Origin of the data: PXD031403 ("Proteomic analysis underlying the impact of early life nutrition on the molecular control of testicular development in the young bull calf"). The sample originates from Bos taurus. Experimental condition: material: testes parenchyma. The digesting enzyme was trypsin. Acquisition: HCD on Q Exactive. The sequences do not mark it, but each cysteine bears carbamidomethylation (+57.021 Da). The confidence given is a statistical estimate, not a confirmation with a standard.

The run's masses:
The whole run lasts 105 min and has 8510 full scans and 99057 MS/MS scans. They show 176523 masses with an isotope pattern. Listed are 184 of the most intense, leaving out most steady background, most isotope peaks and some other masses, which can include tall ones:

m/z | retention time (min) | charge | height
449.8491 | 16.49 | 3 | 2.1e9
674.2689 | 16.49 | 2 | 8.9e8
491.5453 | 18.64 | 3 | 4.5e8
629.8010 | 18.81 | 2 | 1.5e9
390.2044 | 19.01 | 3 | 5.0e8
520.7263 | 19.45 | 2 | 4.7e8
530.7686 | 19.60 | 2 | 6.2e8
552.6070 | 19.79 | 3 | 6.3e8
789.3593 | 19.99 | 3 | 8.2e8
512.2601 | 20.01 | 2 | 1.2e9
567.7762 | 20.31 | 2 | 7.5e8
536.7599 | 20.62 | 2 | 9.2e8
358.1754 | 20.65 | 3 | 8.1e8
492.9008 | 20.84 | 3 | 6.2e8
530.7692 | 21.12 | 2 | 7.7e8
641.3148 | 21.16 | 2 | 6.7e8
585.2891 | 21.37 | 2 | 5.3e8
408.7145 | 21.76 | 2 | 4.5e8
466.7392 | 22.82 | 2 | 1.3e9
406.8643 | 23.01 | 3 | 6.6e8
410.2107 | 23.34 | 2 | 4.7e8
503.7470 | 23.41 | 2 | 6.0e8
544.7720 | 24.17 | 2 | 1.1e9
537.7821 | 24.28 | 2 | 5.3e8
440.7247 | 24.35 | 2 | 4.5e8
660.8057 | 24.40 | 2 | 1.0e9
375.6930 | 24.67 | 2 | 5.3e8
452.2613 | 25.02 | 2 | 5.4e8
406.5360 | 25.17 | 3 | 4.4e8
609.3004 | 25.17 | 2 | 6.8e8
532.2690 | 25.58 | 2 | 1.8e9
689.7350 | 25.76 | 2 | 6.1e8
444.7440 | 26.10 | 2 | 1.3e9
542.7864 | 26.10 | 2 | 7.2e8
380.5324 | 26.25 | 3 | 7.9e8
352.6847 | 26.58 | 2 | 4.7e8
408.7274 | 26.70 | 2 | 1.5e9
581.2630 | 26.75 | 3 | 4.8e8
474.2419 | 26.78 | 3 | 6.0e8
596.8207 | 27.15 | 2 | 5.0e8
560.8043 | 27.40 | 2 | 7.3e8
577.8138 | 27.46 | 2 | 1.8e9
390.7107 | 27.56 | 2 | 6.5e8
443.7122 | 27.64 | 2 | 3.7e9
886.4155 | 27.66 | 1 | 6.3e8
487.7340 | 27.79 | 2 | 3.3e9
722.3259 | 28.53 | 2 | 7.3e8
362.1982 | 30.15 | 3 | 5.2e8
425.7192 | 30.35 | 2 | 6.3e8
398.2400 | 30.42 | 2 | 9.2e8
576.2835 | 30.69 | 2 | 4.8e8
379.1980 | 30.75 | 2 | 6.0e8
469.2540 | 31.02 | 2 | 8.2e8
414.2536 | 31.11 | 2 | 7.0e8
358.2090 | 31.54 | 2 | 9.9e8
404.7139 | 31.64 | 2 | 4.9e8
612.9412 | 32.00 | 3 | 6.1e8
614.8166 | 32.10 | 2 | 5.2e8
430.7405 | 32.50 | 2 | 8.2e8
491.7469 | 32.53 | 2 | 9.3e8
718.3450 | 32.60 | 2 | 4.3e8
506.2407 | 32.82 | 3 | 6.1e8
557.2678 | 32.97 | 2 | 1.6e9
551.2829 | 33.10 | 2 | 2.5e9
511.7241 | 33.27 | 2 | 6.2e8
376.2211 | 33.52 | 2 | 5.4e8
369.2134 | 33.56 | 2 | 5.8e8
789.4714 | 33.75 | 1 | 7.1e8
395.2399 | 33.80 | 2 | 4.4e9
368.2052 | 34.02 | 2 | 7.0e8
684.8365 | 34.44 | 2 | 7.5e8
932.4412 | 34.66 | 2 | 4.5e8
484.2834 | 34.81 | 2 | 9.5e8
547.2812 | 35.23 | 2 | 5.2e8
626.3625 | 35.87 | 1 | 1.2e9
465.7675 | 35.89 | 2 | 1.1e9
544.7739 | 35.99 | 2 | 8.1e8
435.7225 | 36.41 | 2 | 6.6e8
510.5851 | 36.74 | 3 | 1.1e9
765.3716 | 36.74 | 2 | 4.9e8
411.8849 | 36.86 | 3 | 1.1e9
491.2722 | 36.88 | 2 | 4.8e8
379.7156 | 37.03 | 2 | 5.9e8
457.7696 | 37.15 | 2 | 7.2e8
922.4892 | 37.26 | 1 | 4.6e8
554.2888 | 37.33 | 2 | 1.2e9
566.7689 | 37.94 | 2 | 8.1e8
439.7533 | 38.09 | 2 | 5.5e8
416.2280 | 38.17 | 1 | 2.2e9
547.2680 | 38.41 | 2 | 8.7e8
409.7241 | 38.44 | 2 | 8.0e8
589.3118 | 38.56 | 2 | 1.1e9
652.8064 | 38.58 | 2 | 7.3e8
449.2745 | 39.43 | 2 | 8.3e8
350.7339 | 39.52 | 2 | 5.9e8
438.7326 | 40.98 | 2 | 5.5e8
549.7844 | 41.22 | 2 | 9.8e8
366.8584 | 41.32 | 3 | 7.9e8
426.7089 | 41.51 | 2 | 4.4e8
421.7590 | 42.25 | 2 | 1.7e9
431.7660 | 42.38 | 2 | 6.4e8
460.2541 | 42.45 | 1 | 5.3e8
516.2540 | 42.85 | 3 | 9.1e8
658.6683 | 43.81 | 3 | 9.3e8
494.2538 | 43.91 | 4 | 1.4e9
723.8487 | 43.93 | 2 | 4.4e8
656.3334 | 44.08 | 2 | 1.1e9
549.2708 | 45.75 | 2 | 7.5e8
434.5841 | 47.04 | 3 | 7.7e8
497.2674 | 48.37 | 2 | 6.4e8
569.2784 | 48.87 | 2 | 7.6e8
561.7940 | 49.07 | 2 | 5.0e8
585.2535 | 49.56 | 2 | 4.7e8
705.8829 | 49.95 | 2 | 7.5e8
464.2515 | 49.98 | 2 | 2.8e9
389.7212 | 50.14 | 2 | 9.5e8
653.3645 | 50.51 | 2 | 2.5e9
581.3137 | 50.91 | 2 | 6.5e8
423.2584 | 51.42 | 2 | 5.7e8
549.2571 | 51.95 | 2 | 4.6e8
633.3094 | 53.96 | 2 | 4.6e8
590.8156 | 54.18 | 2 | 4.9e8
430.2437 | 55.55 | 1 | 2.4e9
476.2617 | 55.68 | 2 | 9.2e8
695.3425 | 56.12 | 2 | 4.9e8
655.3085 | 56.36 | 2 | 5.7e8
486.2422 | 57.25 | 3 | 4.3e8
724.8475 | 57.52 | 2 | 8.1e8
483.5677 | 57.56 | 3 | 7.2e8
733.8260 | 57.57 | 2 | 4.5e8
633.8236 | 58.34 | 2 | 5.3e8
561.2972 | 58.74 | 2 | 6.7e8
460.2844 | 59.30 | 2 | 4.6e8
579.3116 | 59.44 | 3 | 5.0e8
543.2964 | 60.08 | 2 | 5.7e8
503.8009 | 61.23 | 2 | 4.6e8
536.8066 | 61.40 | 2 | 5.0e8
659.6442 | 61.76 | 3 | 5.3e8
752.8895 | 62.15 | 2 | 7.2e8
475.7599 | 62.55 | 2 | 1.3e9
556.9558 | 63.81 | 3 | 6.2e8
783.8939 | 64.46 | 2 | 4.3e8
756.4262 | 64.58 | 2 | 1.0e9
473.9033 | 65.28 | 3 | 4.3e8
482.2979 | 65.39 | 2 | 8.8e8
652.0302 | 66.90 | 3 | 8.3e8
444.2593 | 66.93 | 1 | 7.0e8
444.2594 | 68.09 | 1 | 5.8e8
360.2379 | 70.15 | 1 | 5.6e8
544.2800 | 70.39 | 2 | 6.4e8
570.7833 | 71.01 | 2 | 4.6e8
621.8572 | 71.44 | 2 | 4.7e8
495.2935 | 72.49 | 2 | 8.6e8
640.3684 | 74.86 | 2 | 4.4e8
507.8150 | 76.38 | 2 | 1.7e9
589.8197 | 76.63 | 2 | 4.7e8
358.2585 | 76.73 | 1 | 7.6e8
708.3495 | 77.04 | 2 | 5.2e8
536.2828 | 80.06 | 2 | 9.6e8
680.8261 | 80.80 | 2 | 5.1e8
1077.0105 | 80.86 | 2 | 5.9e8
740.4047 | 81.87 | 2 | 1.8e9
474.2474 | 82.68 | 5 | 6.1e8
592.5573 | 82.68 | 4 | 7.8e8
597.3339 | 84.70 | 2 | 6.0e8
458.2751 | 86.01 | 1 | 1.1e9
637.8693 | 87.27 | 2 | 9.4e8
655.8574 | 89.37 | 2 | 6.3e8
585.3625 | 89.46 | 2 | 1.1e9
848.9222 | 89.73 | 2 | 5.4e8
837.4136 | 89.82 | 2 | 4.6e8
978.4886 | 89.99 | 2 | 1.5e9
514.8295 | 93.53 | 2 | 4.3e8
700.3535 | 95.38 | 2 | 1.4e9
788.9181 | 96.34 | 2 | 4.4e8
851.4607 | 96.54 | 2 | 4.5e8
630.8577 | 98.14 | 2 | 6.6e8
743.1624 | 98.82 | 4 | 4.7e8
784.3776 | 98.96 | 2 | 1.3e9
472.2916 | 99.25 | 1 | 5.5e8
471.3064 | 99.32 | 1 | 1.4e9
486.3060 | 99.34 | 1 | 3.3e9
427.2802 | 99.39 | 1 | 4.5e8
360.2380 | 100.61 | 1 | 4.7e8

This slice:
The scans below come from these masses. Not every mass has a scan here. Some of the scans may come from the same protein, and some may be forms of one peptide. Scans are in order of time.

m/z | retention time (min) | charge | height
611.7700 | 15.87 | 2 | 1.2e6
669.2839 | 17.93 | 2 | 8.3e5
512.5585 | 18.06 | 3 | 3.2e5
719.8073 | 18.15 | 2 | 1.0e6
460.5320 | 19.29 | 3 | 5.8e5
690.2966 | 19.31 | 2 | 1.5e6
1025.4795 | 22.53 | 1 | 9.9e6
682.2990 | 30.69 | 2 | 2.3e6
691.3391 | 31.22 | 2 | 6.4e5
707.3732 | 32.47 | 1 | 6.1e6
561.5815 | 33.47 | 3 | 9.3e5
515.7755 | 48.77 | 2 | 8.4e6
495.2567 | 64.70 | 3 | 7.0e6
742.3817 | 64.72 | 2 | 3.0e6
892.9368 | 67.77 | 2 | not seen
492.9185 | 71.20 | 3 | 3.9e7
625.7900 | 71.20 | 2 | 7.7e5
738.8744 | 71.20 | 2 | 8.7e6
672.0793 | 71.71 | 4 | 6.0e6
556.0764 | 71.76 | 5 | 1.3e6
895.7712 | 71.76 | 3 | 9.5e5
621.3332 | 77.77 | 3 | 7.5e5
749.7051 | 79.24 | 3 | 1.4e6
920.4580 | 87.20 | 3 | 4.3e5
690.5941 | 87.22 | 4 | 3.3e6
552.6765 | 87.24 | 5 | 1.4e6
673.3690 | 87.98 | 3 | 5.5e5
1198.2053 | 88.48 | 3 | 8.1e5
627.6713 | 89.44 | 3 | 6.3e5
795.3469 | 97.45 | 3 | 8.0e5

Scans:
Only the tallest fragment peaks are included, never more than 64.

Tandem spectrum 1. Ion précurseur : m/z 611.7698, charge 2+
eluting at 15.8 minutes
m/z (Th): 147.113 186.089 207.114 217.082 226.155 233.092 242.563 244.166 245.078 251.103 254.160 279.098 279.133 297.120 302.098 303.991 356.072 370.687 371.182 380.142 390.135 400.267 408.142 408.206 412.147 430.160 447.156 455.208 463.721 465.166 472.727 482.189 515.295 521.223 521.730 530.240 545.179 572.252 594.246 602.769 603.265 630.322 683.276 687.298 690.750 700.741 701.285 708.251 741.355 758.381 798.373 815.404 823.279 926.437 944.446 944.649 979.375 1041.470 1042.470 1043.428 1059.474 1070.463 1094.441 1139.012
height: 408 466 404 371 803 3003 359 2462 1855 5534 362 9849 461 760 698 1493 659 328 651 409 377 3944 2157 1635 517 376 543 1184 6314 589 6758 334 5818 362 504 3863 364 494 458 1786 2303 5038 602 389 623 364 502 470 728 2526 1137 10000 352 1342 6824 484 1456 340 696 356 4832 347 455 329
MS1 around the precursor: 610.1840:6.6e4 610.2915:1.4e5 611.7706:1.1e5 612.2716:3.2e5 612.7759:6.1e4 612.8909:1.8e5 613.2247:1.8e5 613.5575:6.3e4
Assignments:
147.113 y1+ +K
244.166 y2+ +P
400.267 y3+ +R
515.295 y4+ +D
630.322 y5+ +D
758.381 y6+ +Q
815.404 y7+ +G
408.206 y7++
944.446 y8+ +E
472.727 y8++
1059.474 y9+ +D
530.240 y9++
279.098 b2+ +YD
408.142 b3+ +E
465.166 b4+ +G
708.251 b6+ +QD
823.279 b7+ +D
979.375 b8+ +R
226.155 y2-H2O+
741.355 y6-NH3+
370.687 y6-H2O++
371.182 y6-NH3++
798.373 y7-NH3+
926.437 y8-H2O+
463.721 y8-H2O++
1041.470 y9-H2O+
521.730 y9-NH3++
390.135 b3-H2O+
447.156 b4-H2O+
251.103 a2+
380.142 a3+
602.769 prec-H2O++
603.265 prec-NH3++
186.089 internal-GQ
217.082 internal-DE-CO
245.078 internal-DE
254.160 internal-RP
302.098 internal-DEG
430.160 internal-DEGQ
Top candidate: YDEGQDDRPK
Reliability: firm
Could also be: none close
Protein: Fibrinogen beta chain (FGB, P02676)

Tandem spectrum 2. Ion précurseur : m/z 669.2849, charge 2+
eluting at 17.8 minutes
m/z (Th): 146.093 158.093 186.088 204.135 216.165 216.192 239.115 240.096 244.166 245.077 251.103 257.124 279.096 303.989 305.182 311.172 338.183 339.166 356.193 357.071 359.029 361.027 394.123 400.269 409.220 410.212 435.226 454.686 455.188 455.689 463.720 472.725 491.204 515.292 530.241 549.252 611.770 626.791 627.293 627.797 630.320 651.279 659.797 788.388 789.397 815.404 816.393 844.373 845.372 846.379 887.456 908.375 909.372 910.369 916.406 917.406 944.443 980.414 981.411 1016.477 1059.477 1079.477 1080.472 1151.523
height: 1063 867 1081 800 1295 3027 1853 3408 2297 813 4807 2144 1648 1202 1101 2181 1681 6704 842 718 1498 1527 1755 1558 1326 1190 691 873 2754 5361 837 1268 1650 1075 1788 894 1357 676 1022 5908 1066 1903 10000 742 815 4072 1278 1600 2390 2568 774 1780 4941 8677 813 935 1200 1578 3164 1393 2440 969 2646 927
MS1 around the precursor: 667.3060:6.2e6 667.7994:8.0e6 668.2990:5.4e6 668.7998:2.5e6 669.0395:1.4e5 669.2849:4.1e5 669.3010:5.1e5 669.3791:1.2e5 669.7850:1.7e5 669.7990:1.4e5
Compared with scan 1, the neutral mass is about 115.03 Da heavier. The peaks in common include that scan's y3+, y4+, y5+, y7+, y8+, y8++, y9+ and y9++. Moved by the same mass: scan 1's b2+ to 394.123 (b3+ here).
Assignments:
244.166 y2+ +PK
400.269 y3+ +R
515.292 y4+ +D
630.320 y5+ +D
815.404 y7+ +GQ
944.443 y8+ +E
472.725 y8++
1059.477 y9+ +D
530.241 y9++
611.770 y10++ +Y
279.096 b2+ +DY
394.123 b3+ +D
463.720 y8-H2O++
251.103 a2+
Top candidate: DYDEGQDDRPK
Reliability: firm
Could also be: none close
Protein: Fibrinogen beta chain (FGB, P02676)

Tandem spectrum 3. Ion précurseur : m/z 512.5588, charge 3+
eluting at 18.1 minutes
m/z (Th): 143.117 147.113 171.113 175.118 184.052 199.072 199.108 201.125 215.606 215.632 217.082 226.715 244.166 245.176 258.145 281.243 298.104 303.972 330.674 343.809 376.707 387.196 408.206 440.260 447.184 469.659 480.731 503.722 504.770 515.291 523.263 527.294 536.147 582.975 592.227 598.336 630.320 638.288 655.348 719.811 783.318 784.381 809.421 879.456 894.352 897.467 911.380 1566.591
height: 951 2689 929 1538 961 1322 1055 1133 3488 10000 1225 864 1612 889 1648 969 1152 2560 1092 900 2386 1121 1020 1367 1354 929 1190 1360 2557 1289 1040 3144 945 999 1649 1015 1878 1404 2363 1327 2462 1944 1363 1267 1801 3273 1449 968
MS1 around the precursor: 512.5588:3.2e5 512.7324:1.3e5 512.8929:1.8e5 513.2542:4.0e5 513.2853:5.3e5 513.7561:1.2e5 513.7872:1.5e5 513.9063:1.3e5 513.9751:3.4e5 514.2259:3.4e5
Relative to scan 2, this peptide measures about 198.10 Da heavier. Shared peaks include that scan's y2+, y4+ and y5+. Moved by the same mass: that scan's b3+ to 592.227 (b5+ here).
Assignments:
147.113 y1+ +K
244.166 y2+ +P
515.291 y4+ +DR
630.320 y5+ +D
408.206 y7++ +GQ
719.811 y12++
199.108 b2+ +PT
592.227 b5+ +DYD
171.113 a2+
Top candidate: PTDYDEGQDDRPK
Reliability: firm
Could also be: none close
Protein: Fibrinogen beta chain (FGB, P02676)

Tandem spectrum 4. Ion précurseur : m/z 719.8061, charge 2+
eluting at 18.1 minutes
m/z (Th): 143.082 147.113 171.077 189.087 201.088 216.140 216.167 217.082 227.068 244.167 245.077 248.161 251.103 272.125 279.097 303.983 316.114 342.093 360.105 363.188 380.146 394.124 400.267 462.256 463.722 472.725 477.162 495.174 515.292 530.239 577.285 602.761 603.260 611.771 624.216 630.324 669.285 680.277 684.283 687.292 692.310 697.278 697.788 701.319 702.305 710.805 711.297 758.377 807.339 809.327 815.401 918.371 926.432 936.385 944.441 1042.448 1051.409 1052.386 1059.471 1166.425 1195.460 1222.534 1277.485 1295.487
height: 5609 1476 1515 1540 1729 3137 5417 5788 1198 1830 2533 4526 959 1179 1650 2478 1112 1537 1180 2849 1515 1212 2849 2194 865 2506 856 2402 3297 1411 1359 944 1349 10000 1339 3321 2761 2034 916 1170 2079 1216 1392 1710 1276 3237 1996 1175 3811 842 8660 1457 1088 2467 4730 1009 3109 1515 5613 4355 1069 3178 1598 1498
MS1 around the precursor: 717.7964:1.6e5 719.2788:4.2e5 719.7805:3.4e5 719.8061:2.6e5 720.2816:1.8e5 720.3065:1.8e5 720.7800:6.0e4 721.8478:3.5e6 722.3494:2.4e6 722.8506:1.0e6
Relative to scan 3, this peptide measures about 97.06 Da lighter. The peaks in common include scan 3's y1+, y2+, y4+ and y5+. Shifted by that mass: that scan's b5+ to 495.174 (b4+ here).
Assignments:
147.113 y1+ +K
244.167 y2+ +P
400.267 y3+ +R
515.292 y4+ +D
630.324 y5+ +D
758.377 y6+ +Q
815.401 y7+ +G
944.441 y8+ +E
472.725 y8++
1059.471 y9+ +D
530.239 y9++
1222.534 y10+ +Y
611.771 y10++
669.285 y11++ +D
217.082 b2+ +TD
380.146 b3+ +Y
495.174 b4+ +D
624.216 b5+ +E
1195.460 b10+
926.432 y8-H2O+
463.722 y8-H2O++
1042.448 y9-NH3+
602.761 y10-H2O++
603.260 y10-NH3++
477.162 b4-H2O+
189.087 a2+
710.805 prec-H2O++
711.297 prec-NH3++
227.068 internal-DE-H2O
245.077 internal-DE
251.103 internal-DY-CO
279.097 internal-DY
394.124 internal-DYD
Top candidate: TDYDEGQDDRPK
Reliability: firm
Could also be: none close
Protein: Fibrinogen beta chain (FGB, P02676)

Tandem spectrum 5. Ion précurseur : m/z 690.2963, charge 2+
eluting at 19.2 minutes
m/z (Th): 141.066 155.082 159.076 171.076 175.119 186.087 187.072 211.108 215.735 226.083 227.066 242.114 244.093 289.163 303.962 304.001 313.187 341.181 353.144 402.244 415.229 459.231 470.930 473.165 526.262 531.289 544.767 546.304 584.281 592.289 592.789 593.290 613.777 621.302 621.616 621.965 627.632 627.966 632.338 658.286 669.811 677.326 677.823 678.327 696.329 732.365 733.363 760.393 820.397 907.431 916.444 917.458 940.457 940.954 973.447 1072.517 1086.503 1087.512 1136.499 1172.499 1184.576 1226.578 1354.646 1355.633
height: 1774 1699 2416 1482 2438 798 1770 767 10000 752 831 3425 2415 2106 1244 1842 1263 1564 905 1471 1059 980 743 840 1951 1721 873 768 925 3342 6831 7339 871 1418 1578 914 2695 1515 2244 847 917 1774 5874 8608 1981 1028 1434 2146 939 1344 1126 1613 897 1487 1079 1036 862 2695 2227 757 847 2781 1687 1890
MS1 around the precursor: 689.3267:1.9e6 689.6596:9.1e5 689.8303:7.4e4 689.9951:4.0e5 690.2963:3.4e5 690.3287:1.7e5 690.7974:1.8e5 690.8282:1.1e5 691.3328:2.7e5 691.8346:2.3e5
Assignments:
175.119 y1+ +R
289.163 y2+ +N
402.244 y3+ +L
531.289 y4+ +E
632.338 y5+ +T
760.393 y6+ +Q
907.431 y7+ +M[Oxidation]
1136.499 y9+ +DN
244.093 b2+ +DQ
473.165 b4+ +DN
226.083 b2-H2O+
227.066 b2-NH3+
Top candidate: DQDNM[Oxidation]QTELNR
Reliability: firm
Could also be: none close
Protein: Kinesin-like protein (KIF5B, A0A3Q1MXL6)

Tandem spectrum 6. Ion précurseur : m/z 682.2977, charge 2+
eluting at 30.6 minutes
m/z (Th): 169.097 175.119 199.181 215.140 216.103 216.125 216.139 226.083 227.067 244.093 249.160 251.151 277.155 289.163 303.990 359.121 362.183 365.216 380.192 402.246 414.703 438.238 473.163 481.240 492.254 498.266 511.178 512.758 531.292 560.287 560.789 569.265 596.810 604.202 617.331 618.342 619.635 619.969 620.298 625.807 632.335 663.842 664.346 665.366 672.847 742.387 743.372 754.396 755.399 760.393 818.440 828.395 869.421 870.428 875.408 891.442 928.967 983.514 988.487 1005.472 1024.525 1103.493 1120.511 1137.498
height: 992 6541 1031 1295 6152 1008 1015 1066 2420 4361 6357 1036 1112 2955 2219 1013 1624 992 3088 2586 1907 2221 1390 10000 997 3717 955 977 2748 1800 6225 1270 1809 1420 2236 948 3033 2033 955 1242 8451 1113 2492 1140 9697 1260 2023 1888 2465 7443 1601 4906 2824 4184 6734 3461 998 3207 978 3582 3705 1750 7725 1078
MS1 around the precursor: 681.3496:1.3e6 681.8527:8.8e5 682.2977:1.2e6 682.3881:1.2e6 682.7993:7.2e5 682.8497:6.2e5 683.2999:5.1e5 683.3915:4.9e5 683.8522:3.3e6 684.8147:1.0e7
Relative to scan 5, the neutral mass is about 16.00 Da lighter. Shared peaks include scan 5's b2+, b4+, y1+, y2+, y3+, y4+, y5+ and y6+. Moved by the same mass: scan 5's y7+ to 891.442, y9+ to 1120.511.
Assignments:
175.119 y1+ +R
289.163 y2+ +N
402.246 y3+ +L
531.292 y4+ +E
632.335 y5+ +T
760.393 y6+ +Q
891.442 y7+ +M
1005.472 y8+ +N
1120.511 y9+ +D
244.093 b2+ +DQ
359.121 b3+ +D
473.163 b4+ +N
604.202 b5+ +M
742.387 y6-H2O+
743.372 y6-NH3+
1103.493 y9-NH3+
226.083 b2-H2O+
227.067 b2-NH3+
Top candidate: DQDNMQTELNR
Reliability: firm
Could also be: none close
Protein: Kinesin-like protein (KIF5B, A0A3Q1MXL6)

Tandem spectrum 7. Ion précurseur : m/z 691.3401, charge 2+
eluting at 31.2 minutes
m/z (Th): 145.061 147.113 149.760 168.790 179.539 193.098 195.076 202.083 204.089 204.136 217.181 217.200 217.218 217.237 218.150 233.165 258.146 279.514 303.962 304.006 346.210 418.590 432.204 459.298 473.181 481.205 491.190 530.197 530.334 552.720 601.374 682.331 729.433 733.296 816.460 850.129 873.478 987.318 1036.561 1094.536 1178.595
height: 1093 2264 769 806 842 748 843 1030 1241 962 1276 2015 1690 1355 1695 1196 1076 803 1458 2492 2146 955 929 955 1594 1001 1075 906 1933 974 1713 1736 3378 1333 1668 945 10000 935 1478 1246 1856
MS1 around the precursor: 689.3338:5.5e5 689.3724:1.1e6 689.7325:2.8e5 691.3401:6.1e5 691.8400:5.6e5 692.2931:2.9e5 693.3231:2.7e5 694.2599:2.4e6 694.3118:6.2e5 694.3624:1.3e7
Assignments:
147.113 y1+ +K
218.150 y2+ +A
346.210 y3+ +Q
459.298 y4+ +L
530.334 y5+ +A
601.374 y6+ +A
729.433 y8+ +GA
816.460 y9+ +S
873.478 y10+ +G
1036.561 y11+ +Y
145.061 b2+ +GS
491.190 b6-H2O+
682.331 prec-H2O++
202.083 internal-SGG
Top candidate: GSSGGYGSGAAALQAK
Reliability: firm
Could also be: none close
Protein: WAS/WASL interacting protein family member 2 (WIPF2, E1B777)

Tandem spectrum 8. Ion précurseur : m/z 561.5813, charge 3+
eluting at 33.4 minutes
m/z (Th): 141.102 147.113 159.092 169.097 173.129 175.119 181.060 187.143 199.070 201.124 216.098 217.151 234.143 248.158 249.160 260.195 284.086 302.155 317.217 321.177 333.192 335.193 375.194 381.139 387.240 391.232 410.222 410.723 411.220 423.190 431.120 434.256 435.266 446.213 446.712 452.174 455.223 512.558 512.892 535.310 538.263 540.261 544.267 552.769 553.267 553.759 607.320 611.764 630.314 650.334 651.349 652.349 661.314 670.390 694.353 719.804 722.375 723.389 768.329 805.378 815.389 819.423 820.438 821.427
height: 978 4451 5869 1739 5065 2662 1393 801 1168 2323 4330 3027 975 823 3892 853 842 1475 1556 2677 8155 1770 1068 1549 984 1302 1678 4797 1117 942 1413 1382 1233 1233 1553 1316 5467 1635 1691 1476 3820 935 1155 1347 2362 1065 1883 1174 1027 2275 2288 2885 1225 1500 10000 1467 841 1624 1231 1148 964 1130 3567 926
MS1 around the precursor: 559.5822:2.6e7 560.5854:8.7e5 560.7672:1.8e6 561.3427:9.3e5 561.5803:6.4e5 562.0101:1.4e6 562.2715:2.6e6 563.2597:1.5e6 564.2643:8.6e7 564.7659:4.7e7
Relative to scan 3, the neutral mass is about 147.07 Da heavier. Shared peaks include that scan's y1+, y5+ and y12++.
Assignments:
147.113 y1+ +K
630.314 y5+
815.389 y7+ +GQ
611.764 y10++ +YDE
719.804 y12++ +TD
768.329 y13++ +P
512.558 y13+++
512.892 y13+++ M+1
Top candidate: FPTDYDEGQDDRPK
Reliability: fair
Could also be: none close
Protein: Fibrinogen beta chain (FGB, P02676), if the peptide is right

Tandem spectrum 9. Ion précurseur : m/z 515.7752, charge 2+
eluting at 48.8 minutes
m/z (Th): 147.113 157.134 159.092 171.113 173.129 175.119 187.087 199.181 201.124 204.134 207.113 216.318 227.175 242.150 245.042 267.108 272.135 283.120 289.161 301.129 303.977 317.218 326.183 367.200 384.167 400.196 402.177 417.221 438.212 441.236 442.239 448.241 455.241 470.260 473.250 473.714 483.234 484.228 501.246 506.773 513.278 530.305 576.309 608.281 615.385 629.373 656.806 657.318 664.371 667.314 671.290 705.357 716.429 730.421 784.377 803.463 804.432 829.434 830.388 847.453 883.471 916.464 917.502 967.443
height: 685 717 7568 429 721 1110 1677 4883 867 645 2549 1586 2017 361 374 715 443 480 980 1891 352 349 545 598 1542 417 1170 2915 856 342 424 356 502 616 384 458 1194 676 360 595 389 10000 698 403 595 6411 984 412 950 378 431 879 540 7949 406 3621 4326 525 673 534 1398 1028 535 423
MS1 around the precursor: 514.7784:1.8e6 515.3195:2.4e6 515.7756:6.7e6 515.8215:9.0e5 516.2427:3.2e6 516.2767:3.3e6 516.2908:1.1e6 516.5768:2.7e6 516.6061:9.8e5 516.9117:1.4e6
Assignments:
175.119 y1+ +R
289.161 y2+ +N
417.221 y3+ +Q
530.305 y4+ +I
629.373 y5+ +V
730.421 y6+ +T
301.129 b3+ +GGW
402.177 b4+ +T
501.246 b5+ +V
272.135 y2-NH3+
400.196 y3-NH3+
513.278 y4-NH3+
283.120 b3-H2O+
384.167 b4-H2O+
483.234 b5-H2O+
473.250 a5+
506.773 prec-H2O++
173.129 internal-TV-CO
201.124 internal-TV
242.150 internal-IQ
159.092 immonium W
Top candidate: GGWTVIQNR
Reliability: firm
Could also be: none close
Protein: Fibrinogen beta chain (FGB, P02676)

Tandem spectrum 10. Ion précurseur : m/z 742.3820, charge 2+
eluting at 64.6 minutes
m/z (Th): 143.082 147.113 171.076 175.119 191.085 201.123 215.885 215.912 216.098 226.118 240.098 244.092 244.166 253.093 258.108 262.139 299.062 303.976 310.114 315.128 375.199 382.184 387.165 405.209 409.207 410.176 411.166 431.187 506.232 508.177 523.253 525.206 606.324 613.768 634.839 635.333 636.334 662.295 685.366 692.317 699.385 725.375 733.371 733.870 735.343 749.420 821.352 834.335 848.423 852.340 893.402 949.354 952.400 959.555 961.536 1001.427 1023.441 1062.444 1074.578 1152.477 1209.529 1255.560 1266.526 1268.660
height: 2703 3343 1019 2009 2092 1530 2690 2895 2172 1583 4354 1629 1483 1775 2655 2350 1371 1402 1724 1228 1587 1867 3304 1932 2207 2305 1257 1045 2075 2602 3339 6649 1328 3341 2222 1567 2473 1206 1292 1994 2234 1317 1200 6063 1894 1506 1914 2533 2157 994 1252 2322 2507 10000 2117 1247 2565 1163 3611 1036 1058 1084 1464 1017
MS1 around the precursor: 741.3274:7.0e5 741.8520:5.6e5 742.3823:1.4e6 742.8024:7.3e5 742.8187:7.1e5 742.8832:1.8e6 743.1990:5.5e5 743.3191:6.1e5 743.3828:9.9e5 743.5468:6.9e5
Assignments:
147.113 y1+ +K
262.139 y2+ +D
409.207 y3+ +F
523.253 y4+ +N
636.334 y5+ +L
749.420 y6+ +I
959.555 y8+ +PI
1074.578 y9+ +D
606.324 y10++ +H
1268.660 y11+ +G
634.839 y11++
685.366 y12++ +T
216.098 b2+ +NT
410.176 b4+ +GH
525.206 b5+ +D
735.343 b7+ +PI
848.423 b8+ +I
508.177 b5-NH3+
382.184 a4+
733.371 prec-H2O++
733.870 prec-NH3++
253.093 internal-HD
310.114 internal-GHD
Top candidate: NTGHDPIILNFDK
Reliability: firm
Could also be: none close
Protein: Prolyl-tRNA synthetase associated domain-containing protein 1 (PRORSD1, A1A4Q2)

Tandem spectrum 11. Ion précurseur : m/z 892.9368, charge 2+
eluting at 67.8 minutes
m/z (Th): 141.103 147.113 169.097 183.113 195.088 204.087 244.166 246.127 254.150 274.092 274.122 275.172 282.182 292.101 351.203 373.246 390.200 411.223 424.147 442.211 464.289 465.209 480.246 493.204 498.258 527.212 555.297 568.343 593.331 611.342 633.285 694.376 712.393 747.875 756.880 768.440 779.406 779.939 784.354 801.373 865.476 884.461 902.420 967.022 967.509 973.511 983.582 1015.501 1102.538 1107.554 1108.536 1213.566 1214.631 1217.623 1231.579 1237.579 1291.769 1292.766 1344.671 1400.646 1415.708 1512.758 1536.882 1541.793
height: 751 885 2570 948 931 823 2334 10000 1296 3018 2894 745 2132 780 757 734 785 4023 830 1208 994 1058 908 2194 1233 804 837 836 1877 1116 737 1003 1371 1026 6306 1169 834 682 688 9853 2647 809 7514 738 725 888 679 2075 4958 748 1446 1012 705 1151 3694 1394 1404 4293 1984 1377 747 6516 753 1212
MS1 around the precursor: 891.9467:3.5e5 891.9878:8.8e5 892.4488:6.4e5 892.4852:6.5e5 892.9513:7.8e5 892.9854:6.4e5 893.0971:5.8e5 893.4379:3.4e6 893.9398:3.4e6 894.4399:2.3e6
Assignments:
147.113 y1+ +K
1108.536 y10+
1237.579 y11+ +E
1400.646 y12+ +Y
784.354 y14-NH3++
183.113 b2-H2O+
254.150 b3-H2O+
244.166 a3+
Top candidate: VTALYEGFTVQNEAN[Deamidated]K
Reliability: speculative
Could also be: VTALYEGFTVQN[Deamidated]EANK, speculative; VTALYEGFTVQ[Deamidated]NEANK, speculative
Protein: Fibrinogen beta chain (FGB, P02676), if the peptide is right

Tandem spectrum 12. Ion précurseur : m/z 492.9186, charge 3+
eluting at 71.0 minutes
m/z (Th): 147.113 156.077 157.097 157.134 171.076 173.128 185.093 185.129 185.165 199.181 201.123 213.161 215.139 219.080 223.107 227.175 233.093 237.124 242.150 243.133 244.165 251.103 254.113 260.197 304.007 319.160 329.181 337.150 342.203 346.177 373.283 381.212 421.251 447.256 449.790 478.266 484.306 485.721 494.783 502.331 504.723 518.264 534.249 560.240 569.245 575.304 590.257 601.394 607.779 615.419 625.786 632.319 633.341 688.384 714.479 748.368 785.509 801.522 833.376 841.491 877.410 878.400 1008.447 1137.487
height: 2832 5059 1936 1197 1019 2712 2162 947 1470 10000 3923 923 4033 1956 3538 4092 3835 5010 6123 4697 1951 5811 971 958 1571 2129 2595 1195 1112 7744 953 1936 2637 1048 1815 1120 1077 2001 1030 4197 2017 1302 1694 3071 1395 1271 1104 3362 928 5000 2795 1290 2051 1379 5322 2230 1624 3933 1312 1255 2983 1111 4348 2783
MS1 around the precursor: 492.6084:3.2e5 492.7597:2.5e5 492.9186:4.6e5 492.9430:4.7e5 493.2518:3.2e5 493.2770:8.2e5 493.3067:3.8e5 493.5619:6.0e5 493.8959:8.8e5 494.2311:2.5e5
Assignments:
147.113 y1+ +K
319.160 y3+ +GD
447.256 y4+ +K
633.341 y5+ +W
748.368 y6+ +D
877.410 y7+ +E
1008.447 y8+ +M
504.723 y8++
1137.487 y9+ +E
569.245 y9++
625.786 y10++ +I
227.175 b2+ +LL
560.240 y9-H2O++
199.181 a2+
Top candidate: LLIEMEDWKGDK
Reliability: firm
Could also be: none close
Protein: Fibrinogen beta chain (FGB, P02676)

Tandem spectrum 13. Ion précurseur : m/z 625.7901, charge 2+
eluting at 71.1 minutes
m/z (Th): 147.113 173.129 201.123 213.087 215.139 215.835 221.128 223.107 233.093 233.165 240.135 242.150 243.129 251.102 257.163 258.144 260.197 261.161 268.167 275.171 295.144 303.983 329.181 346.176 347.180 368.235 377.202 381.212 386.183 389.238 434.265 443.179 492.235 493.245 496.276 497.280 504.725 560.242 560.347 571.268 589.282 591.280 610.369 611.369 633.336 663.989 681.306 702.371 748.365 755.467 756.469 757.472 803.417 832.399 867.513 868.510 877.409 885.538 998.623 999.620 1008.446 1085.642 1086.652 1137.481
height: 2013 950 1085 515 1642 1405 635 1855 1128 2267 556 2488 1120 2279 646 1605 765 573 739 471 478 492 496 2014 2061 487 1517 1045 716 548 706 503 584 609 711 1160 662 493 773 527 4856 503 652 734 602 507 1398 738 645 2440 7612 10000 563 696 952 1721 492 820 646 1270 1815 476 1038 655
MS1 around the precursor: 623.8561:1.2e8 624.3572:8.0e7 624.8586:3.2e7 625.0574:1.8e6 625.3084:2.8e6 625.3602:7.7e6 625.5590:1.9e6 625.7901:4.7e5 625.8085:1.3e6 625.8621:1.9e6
Relative to scan 12, the neutral mass is about 226.17 Da lighter. The two peak together, so the shorter may have broken off the longer in the ion source. Recurring here: that scan's y1+, y5+, y6+, y7+, y8+, y8++ and y9+.
Assignments:
147.113 y1+ +K
633.336 y5+
748.365 y6+ +D
877.409 y7+ +E
1008.446 y8+ +M
504.725 y8++
1137.481 y9+ +E
560.242 y9-H2O++
215.139 a2+
346.176 a3+
Top candidate: IEMEDWKGDK
Reliability: good
Could also be: none close
Protein: Fibrinogen beta chain (FGB, P02676)

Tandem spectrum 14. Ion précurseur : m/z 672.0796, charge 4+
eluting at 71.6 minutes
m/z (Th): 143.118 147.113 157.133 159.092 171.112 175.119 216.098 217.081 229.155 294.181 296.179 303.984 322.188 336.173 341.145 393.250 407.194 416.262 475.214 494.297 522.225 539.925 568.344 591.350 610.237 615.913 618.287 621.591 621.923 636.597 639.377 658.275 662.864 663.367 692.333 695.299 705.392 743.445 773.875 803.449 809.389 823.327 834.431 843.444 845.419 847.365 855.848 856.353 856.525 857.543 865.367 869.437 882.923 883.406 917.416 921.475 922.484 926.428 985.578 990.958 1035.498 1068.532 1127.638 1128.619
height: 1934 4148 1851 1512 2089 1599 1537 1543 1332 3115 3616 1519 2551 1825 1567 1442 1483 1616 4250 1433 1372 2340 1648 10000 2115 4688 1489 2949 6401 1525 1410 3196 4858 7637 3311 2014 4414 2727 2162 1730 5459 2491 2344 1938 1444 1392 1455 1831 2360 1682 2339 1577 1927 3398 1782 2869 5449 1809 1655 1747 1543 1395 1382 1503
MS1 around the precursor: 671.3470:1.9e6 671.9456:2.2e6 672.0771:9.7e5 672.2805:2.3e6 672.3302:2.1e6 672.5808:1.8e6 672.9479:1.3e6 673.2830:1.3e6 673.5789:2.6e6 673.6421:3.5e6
Assignments:
147.113 y1+ +K
294.181 y2+ +F
393.250 y3+ +V
494.297 y4+ +T
591.350 y5+ +P
296.179 y5++
705.392 y6+ +N
834.431 y7+ +E
921.475 y8+ +S
1068.532 y9+ +F
845.419 y14++
322.188 b3+ +ALH
695.299 b6+ +DEE
692.333 b12++
773.875 b13++ +Y
809.389 b14++ +A
539.925 b14+++
882.923 b15++ +F
926.428 b16++ +S
990.958 b17++ +E
865.367 b8-H2O+
157.133 a2+
217.081 internal-ES
341.145 internal-ENP
Top candidate: ALHDEESTIIHHYAFSENPTVFK
Reliability: firm
Could also be: none close
Protein: Beta-1,3-glucosyltransferase (B3GLCT, A0AAA9TL60)
Likely also present: QSAAELDLVLQR, 2+, precursor 671.87. Ions: y1+ 175.119, b2+ 216.098, y3+ 416.262, y6+ 743.445, y7+ 856.525, y10+ 1127.638

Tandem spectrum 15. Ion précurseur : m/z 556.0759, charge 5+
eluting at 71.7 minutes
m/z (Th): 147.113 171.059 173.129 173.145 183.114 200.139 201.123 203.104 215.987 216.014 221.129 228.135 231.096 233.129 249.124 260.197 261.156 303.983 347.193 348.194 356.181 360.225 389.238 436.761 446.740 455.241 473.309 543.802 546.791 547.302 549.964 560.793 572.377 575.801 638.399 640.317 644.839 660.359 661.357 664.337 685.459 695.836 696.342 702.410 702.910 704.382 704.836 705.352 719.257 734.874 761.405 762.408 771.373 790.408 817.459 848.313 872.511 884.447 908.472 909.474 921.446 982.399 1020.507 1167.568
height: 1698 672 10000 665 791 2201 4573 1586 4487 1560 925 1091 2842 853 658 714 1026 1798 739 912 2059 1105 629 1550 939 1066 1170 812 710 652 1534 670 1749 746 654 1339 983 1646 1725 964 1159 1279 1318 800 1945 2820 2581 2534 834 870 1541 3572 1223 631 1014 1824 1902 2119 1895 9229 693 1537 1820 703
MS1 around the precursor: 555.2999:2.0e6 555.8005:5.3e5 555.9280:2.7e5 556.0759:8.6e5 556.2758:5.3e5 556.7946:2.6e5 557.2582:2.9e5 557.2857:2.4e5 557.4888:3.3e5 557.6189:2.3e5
Assignments:
147.113 y1+ +K
260.197 y2+ +L
638.399 y5+ +IQH
872.511 y7+ +PH
436.761 y7++
575.801 y9++ +MM[Oxidation]
640.317 y10++ +E
704.836 y11++ +E
231.096 b2+ +TE
921.446 b8+
1020.507 b9+ +V
1167.568 b10+ +F
543.802 y9-CH4SO++
695.836 y11-H2O++
203.104 a2+
696.342 y11-H2O++ M+1
Top candidate: TEVVEHPEVFTVEEMM[Oxidation]PHIQHLK with an M+1 precursor
Reliability: tentative
Could also be: TEVVEHPEVFTVEEM[Oxidation]MPHIQHLK with an M+1 precursor, tentative
Protein: Prolyl-tRNA synthetase associated domain-containing protein 1 (PRORSD1, A1A4Q2)

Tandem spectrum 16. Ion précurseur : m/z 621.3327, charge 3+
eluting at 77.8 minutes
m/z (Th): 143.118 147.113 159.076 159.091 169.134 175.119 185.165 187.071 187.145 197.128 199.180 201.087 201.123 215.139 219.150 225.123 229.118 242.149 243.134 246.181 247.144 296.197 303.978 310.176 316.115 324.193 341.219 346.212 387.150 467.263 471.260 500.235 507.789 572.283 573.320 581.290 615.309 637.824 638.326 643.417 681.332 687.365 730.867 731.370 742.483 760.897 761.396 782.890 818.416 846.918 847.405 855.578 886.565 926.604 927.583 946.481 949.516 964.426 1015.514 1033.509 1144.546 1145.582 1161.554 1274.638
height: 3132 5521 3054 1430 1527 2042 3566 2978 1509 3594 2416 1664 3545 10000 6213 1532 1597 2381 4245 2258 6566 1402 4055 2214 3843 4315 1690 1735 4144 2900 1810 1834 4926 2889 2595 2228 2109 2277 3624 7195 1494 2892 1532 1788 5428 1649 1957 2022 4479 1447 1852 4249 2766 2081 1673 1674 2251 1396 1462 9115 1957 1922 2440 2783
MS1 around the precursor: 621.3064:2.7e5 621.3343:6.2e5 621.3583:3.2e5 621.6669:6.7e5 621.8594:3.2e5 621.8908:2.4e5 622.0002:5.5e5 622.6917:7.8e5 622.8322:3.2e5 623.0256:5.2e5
Assignments:
147.113 y1+ +K
246.181 y2+ +V
731.370 y6+
818.416 y7+ +S
946.481 y8+ +Q
1033.509 y9+ +S
1161.554 y10+ +Q
581.290 y10++
1274.638 y11+ +I
637.824 y11++
687.365 y12++ +V
760.897 y13++ +F
243.134 b2+ +EI
1015.514 y9-H2O+
1144.546 y10-NH3+
572.283 y10-H2O++
225.123 b2-H2O+
324.193 b3-H2O+
471.260 b4-H2O+
215.139 a2+
341.219 internal-VIQ
346.212 internal-VFV
761.396 y13++ M+1
Top candidate: EIVFVIQSQSNSFHVK
Reliability: firm
Could also be: none close
Protein: Beta-1,3-glucosyltransferase (B3GLCT, A0AAA9TL60)

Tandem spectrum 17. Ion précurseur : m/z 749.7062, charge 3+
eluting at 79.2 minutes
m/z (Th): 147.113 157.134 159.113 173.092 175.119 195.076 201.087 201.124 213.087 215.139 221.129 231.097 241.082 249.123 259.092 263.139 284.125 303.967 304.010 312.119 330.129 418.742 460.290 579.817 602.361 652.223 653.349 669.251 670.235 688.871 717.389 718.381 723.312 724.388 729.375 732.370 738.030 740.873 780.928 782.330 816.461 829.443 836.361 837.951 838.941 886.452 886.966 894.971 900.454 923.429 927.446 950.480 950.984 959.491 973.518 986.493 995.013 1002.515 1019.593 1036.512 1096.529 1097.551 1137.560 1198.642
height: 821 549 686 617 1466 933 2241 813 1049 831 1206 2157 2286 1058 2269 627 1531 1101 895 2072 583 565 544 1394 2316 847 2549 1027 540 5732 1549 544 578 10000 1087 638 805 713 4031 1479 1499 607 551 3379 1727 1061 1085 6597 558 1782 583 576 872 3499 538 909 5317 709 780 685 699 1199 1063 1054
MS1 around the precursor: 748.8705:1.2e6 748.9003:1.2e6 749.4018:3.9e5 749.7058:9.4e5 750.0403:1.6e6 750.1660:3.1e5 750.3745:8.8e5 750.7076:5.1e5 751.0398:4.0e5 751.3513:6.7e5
Assignments:
175.119 y1+ +R
460.290 y4+ +TLA
602.361 y6+ +AA
717.389 y7+ +D
816.461 y8+ +V
1002.515 y10+ +AD
579.817 y11++ +R
653.349 y12++ +F
688.871 y13++ +A
724.388 y14++ +A
780.928 y15++ +L
837.951 y16++ +N
894.971 y17++ +N
959.491 y18++ +E
995.013 y19++ +A
259.092 b2+ +EE
330.129 b3+ +A
829.443 y16-NH3++
886.452 y17-NH3++
950.480 y18-H2O++
950.984 y18-NH3++
986.493 y19-NH3++
241.082 b2-H2O+
312.119 b3-H2O+
669.251 b6-H2O+
670.235 b6-NH3+
782.330 b7-H2O+
231.097 a2+
173.092 internal-AT
201.087 internal-EA
215.139 internal-TL
Top candidate: EEAENNLAAFRADVDAATLAR
Reliability: firm
Could also be: none close
Protein: Desmin (DES, O62654)

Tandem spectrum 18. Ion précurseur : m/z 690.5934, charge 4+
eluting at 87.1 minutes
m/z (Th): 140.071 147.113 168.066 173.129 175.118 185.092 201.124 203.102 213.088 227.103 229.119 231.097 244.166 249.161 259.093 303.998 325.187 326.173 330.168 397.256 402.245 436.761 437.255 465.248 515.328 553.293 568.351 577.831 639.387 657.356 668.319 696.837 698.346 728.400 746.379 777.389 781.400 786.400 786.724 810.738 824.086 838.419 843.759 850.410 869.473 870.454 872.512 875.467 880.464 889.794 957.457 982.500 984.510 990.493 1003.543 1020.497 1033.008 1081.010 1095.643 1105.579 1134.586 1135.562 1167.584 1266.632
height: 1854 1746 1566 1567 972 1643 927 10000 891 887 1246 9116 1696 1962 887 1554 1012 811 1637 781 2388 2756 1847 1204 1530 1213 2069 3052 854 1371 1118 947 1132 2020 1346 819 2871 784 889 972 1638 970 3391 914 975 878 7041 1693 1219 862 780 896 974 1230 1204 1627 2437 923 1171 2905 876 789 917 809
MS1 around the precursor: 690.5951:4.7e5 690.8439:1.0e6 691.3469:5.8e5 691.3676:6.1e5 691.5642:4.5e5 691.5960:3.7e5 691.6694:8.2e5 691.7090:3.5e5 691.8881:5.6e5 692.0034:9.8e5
Assignments:
147.113 y1+ +K
397.256 y3+ +HL
872.512 y7+
436.761 y7++
1003.543 y8+ +M
1134.586 y9+ +M
696.837 y11++ +EE
746.379 y12++ +V
1033.008 y17++
810.738 y20+++ +VEH
843.759 y21+++ +V
231.097 b2+ +TE
330.168 b3+ +V
1020.497 b9+
1167.584 b10+ +F
213.088 b2-H2O+
203.102 a2+
173.129 internal-TV-CO
201.124 internal-TV
227.103 internal-PE
229.119 internal-EV
259.093 internal-EE
326.173 internal-PEV
465.248 internal-VVEH
Top candidate: TEVVEHPEVFTVEEMMPHIQHLK
Reliability: firm
Could also be: none close
Protein: Prolyl-tRNA synthetase associated domain-containing protein 1 (PRORSD1, A1A4Q2)

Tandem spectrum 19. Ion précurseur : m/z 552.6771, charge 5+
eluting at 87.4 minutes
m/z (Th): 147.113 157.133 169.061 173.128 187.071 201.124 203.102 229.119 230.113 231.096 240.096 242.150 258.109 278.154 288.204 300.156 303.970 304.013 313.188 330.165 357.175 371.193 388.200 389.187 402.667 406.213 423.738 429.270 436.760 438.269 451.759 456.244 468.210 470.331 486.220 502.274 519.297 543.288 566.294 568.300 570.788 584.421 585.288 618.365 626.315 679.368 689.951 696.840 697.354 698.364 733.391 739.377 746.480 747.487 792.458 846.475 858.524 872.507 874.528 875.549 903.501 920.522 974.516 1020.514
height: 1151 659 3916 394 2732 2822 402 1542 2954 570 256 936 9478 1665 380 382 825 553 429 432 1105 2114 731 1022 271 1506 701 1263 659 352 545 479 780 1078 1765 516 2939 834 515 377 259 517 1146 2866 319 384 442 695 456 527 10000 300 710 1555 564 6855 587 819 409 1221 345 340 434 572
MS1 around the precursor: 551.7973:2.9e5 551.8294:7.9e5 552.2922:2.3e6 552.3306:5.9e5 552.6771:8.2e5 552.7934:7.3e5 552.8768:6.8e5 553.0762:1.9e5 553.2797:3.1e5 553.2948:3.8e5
Same neutral mass as scan 18, at another charge and at about the same time. Recurring here: that scan's b2+, b3+, y1+, y7+, y7++ and y11++.
Assignments:
147.113 y1+ +K
872.507 y7+
436.760 y7++
502.274 y8++ +M
696.840 y11++ +EEM
231.096 b2+ +TE
330.165 b3+ +V
203.102 a2+
Top candidate: TEVVEHPEVFTVEEMMPHIQHLK
Reliability: good
Could also be: none close
Protein: Prolyl-tRNA synthetase associated domain-containing protein 1 (PRORSD1, A1A4Q2)

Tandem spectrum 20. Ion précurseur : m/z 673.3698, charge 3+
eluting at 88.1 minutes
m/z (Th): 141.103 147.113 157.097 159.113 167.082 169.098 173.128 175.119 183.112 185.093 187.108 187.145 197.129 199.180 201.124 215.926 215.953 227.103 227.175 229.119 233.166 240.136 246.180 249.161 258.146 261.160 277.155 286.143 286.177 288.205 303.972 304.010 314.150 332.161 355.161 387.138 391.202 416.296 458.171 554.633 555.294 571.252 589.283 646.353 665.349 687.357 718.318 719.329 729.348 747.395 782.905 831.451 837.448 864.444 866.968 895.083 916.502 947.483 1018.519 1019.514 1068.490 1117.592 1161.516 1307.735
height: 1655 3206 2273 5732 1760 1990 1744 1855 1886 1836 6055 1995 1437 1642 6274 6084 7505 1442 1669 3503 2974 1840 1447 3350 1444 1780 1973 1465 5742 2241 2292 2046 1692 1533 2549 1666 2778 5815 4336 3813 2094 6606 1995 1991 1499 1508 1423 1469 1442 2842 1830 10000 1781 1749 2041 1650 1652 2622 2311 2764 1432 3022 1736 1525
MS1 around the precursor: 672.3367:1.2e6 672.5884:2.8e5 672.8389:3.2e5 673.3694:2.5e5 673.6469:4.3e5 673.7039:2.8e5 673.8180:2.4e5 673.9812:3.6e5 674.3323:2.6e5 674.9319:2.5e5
Assignments:
147.113 y1+ +K
416.296 y3+ +LR
1307.735 y12+
747.395 y14++ +AD
831.451 y16++ +PA
866.968 y17++ +A
916.502 y18++ +V
187.108 b2+ +SV
286.177 b3+ +V
169.098 b2-H2O+
159.113 a2+
240.136 internal-APA
355.161 internal-PAAD
Top candidate: SVVAPAADGGLN[Deamidated]LTSTFLRK
Reliability: fair
Could also be: none close
Protein: Prostaglandin-H2 D-isomerase (PTGDS, O02853), if the peptide is right

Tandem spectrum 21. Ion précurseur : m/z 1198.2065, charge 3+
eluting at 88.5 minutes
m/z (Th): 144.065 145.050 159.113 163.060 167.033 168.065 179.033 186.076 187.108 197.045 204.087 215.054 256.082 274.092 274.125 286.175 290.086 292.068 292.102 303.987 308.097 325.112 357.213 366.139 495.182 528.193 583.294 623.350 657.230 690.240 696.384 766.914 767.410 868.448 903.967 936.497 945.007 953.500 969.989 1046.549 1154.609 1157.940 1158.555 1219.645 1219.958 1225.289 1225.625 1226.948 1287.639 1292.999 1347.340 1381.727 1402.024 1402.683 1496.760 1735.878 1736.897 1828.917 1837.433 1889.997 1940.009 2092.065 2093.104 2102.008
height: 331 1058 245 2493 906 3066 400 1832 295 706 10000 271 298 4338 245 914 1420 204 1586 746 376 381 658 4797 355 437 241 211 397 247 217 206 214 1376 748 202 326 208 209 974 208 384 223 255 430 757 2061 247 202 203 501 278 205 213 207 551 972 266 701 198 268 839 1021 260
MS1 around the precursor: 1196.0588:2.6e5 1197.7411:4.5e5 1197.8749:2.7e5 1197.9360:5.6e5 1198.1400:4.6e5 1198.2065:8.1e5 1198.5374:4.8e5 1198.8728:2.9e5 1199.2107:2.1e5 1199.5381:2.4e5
Assignments:
623.350 y5+
766.914 y15++
187.108 b2+ +SV
286.175 b3+ +V
357.213 b4+ +A
159.113 a2+
144.065 HexNAc fragment oxonium
168.065 HexNAc-2H2O oxonium
186.076 HexNAc-H2O oxonium
204.087 HexNAc oxonium
366.139 HexHexNAc oxonium
528.193 Hex2HexNAc oxonium
945.007 Y0++
1046.549 Y1++
767.410 y15++ M+1
Top candidate: SVVAPAADGGLNLTSTFLR carrying about 1703 Da of N-glycan of unsettled composition, taking the precursor as the M+1 isotope peak
Reliability: good
Could also be: none close
Protein: Prostaglandin-H2 D-isomerase (PTGDS, O02853)

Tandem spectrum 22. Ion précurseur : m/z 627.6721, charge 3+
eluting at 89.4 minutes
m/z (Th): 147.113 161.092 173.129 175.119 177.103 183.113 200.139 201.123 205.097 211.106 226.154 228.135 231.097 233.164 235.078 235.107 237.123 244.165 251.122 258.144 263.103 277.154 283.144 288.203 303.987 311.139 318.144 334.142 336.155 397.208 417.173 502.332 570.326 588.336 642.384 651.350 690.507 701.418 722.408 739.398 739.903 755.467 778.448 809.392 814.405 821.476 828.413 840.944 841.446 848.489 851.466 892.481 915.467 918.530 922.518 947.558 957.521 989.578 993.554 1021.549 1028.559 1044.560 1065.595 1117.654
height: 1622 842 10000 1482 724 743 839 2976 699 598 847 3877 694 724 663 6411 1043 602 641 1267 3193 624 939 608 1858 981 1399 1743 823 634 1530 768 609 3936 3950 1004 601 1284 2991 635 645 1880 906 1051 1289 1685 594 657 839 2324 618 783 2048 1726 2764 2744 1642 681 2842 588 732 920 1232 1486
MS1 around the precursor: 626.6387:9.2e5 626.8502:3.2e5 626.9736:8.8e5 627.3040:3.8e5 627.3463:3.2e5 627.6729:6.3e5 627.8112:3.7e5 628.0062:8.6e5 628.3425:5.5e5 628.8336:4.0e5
Assignments:
147.113 y1+ +K
588.336 y5+
701.418 y6+ +L
848.489 y7+ +F
947.558 y8+ +V
1117.654 y10+ +GI
840.944 y15++
201.123 b2+ +SL
258.144 b3+ +G
570.326 y5-H2O+
183.113 b2-H2O+
173.129 a2+
841.446 y15++ M+1
Top candidate: SLGFTEEGIVFLPKTDK
Reliability: firm
Could also be: none close
Protein: Prostaglandin-H2 D-isomerase (PTGDS, O02853)
Likely also present: DFATVYVEAIK, 2+, precursor 628.33. Ions: b2+ 263.103, b3+ 334.142, y6+ 722.408, y7+ 821.476, y8+ 922.518

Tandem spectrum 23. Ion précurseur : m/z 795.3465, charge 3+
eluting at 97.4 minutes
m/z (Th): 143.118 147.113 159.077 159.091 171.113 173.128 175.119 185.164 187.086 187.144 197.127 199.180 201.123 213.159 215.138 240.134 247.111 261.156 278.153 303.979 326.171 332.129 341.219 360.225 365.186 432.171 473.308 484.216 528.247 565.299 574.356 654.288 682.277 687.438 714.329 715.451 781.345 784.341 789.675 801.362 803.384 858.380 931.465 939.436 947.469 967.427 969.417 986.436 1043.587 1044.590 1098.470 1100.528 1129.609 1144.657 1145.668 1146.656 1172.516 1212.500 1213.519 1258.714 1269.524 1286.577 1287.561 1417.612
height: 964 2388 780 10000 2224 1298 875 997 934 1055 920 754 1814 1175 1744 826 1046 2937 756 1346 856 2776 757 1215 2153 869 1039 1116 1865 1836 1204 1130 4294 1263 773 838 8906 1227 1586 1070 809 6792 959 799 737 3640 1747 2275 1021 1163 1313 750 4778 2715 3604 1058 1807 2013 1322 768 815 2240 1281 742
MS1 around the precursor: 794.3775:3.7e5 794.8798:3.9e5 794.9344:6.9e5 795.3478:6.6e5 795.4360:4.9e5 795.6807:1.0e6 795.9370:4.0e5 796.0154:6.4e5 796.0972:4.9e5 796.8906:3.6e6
Assignments:
147.113 y1+ +K
278.153 y2+ +M
365.186 y3+ +S
528.247 y4+ +Y
714.329 y5+ +W
801.362 y6+ +S
858.380 y7+ +G
986.436 y8+ +Q
1172.516 y9+ +W
1417.612 y11+ +MN
682.277 b7+
781.345 b8+ +V
967.427 b9+ +W
484.216 b9++
1098.470 b10+ +M
1212.500 b11+ +N
784.341 y6-NH3+
969.417 y8-NH3+
1269.524 y10-NH3+
654.288 a7+
939.436 a9+
789.675 prec-NH3+++
159.077 internal-GT
432.171 internal-WMN
159.091 immonium W
Top candidate: HGTDDGVVWMNWQGSWYSMK
Reliability: firm
Could also be: none close
Protein: Fibrinogen beta chain (FGB, P02676)

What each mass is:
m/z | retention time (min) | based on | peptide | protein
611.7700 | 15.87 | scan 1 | YDEGQDDRPK | FGB
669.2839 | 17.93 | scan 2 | DYDEGQDDRPK | FGB
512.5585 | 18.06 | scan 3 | PTDYDEGQDDRPK | FGB
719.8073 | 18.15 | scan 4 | TDYDEGQDDRPK | FGB
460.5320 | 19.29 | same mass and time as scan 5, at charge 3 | DQDNM[Oxidation]QTELNR | KIF5B
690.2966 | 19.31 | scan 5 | DQDNM[Oxidation]QTELNR | KIF5B
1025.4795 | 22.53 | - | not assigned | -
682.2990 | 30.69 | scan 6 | DQDNMQTELNR | KIF5B
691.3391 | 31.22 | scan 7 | GSSGGYGSGAAALQAK | WIPF2
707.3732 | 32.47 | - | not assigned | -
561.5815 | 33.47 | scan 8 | FPTDYDEGQDDRPK (uncertain) | FGB, if the peptide is right
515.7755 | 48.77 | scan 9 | GGWTVIQNR | FGB
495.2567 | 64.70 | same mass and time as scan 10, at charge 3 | NTGHDPIILNFDK | PRORSD1
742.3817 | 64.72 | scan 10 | NTGHDPIILNFDK | PRORSD1
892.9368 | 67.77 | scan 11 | VTALYEGFTVQNEAN[Deamidated]K (only a guess) | FGB, if the peptide is right
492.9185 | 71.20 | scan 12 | LLIEMEDWKGDK | FGB
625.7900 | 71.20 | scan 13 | IEMEDWKGDK | FGB
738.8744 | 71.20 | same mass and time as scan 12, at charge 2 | LLIEMEDWKGDK | FGB
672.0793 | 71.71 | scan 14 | ALHDEESTIIHHYAFSENPTVFK | B3GLCT
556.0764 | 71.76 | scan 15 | TEVVEHPEVFTVEEMM[Oxidation]PHIQHLK with an M+1 precursor (site uncertain) | PRORSD1
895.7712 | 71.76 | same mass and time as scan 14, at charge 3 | ALHDEESTIIHHYAFSENPTVFK | B3GLCT
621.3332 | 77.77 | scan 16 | EIVFVIQSQSNSFHVK | B3GLCT
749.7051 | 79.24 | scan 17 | EEAENNLAAFRADVDAATLAR | DES
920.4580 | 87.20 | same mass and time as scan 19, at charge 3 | TEVVEHPEVFTVEEMMPHIQHLK | PRORSD1
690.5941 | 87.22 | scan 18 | TEVVEHPEVFTVEEMMPHIQHLK | PRORSD1
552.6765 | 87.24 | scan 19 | TEVVEHPEVFTVEEMMPHIQHLK | PRORSD1
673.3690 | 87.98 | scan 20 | SVVAPAADGGLN[Deamidated]LTSTFLRK (uncertain) | PTGDS, if the peptide is right
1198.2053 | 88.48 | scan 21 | SVVAPAADGGLNLTSTFLR with an N-glycan of about 1703 Da, composition not settled, taking the precursor as the M+1 isotope peak | PTGDS
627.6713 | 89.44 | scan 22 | SLGFTEEGIVFLPKTDK | PTGDS
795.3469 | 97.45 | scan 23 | HGTDDGVVWMNWQGSWYSMK | FGB

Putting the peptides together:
- Scans 1, 2, 3, 4, 9, 12, 13 and 23: 8 peptides of Fibrinogen beta chain (FGB, P02676). These scans cover residues 3-15, 254-262, 317-328 and 436-455 of its 468 residues. Scans 8 and 11 may belong here too.
- Scans 10, 15, 18 and 19: 2 peptides of Prolyl-tRNA synthetase associated domain-containing protein 1 (PRORSD1, A1A4Q2). These scans cover residues 21-43 and 158-170 of its 171 residues.
- Scans 14 and 16: 2 peptides of Beta-1,3-glucosyltransferase (B3GLCT, A0AAA9TL60). These scans cover residues 58-73 and 161-183 of its 499 residues.
- Scans 21 and 22: 2 peptides of Prostaglandin-H2 D-isomerase (PTGDS, O02853). These scans cover residues 67-85 and 169-185 of its 191 residues. Scan 20 may belong here too.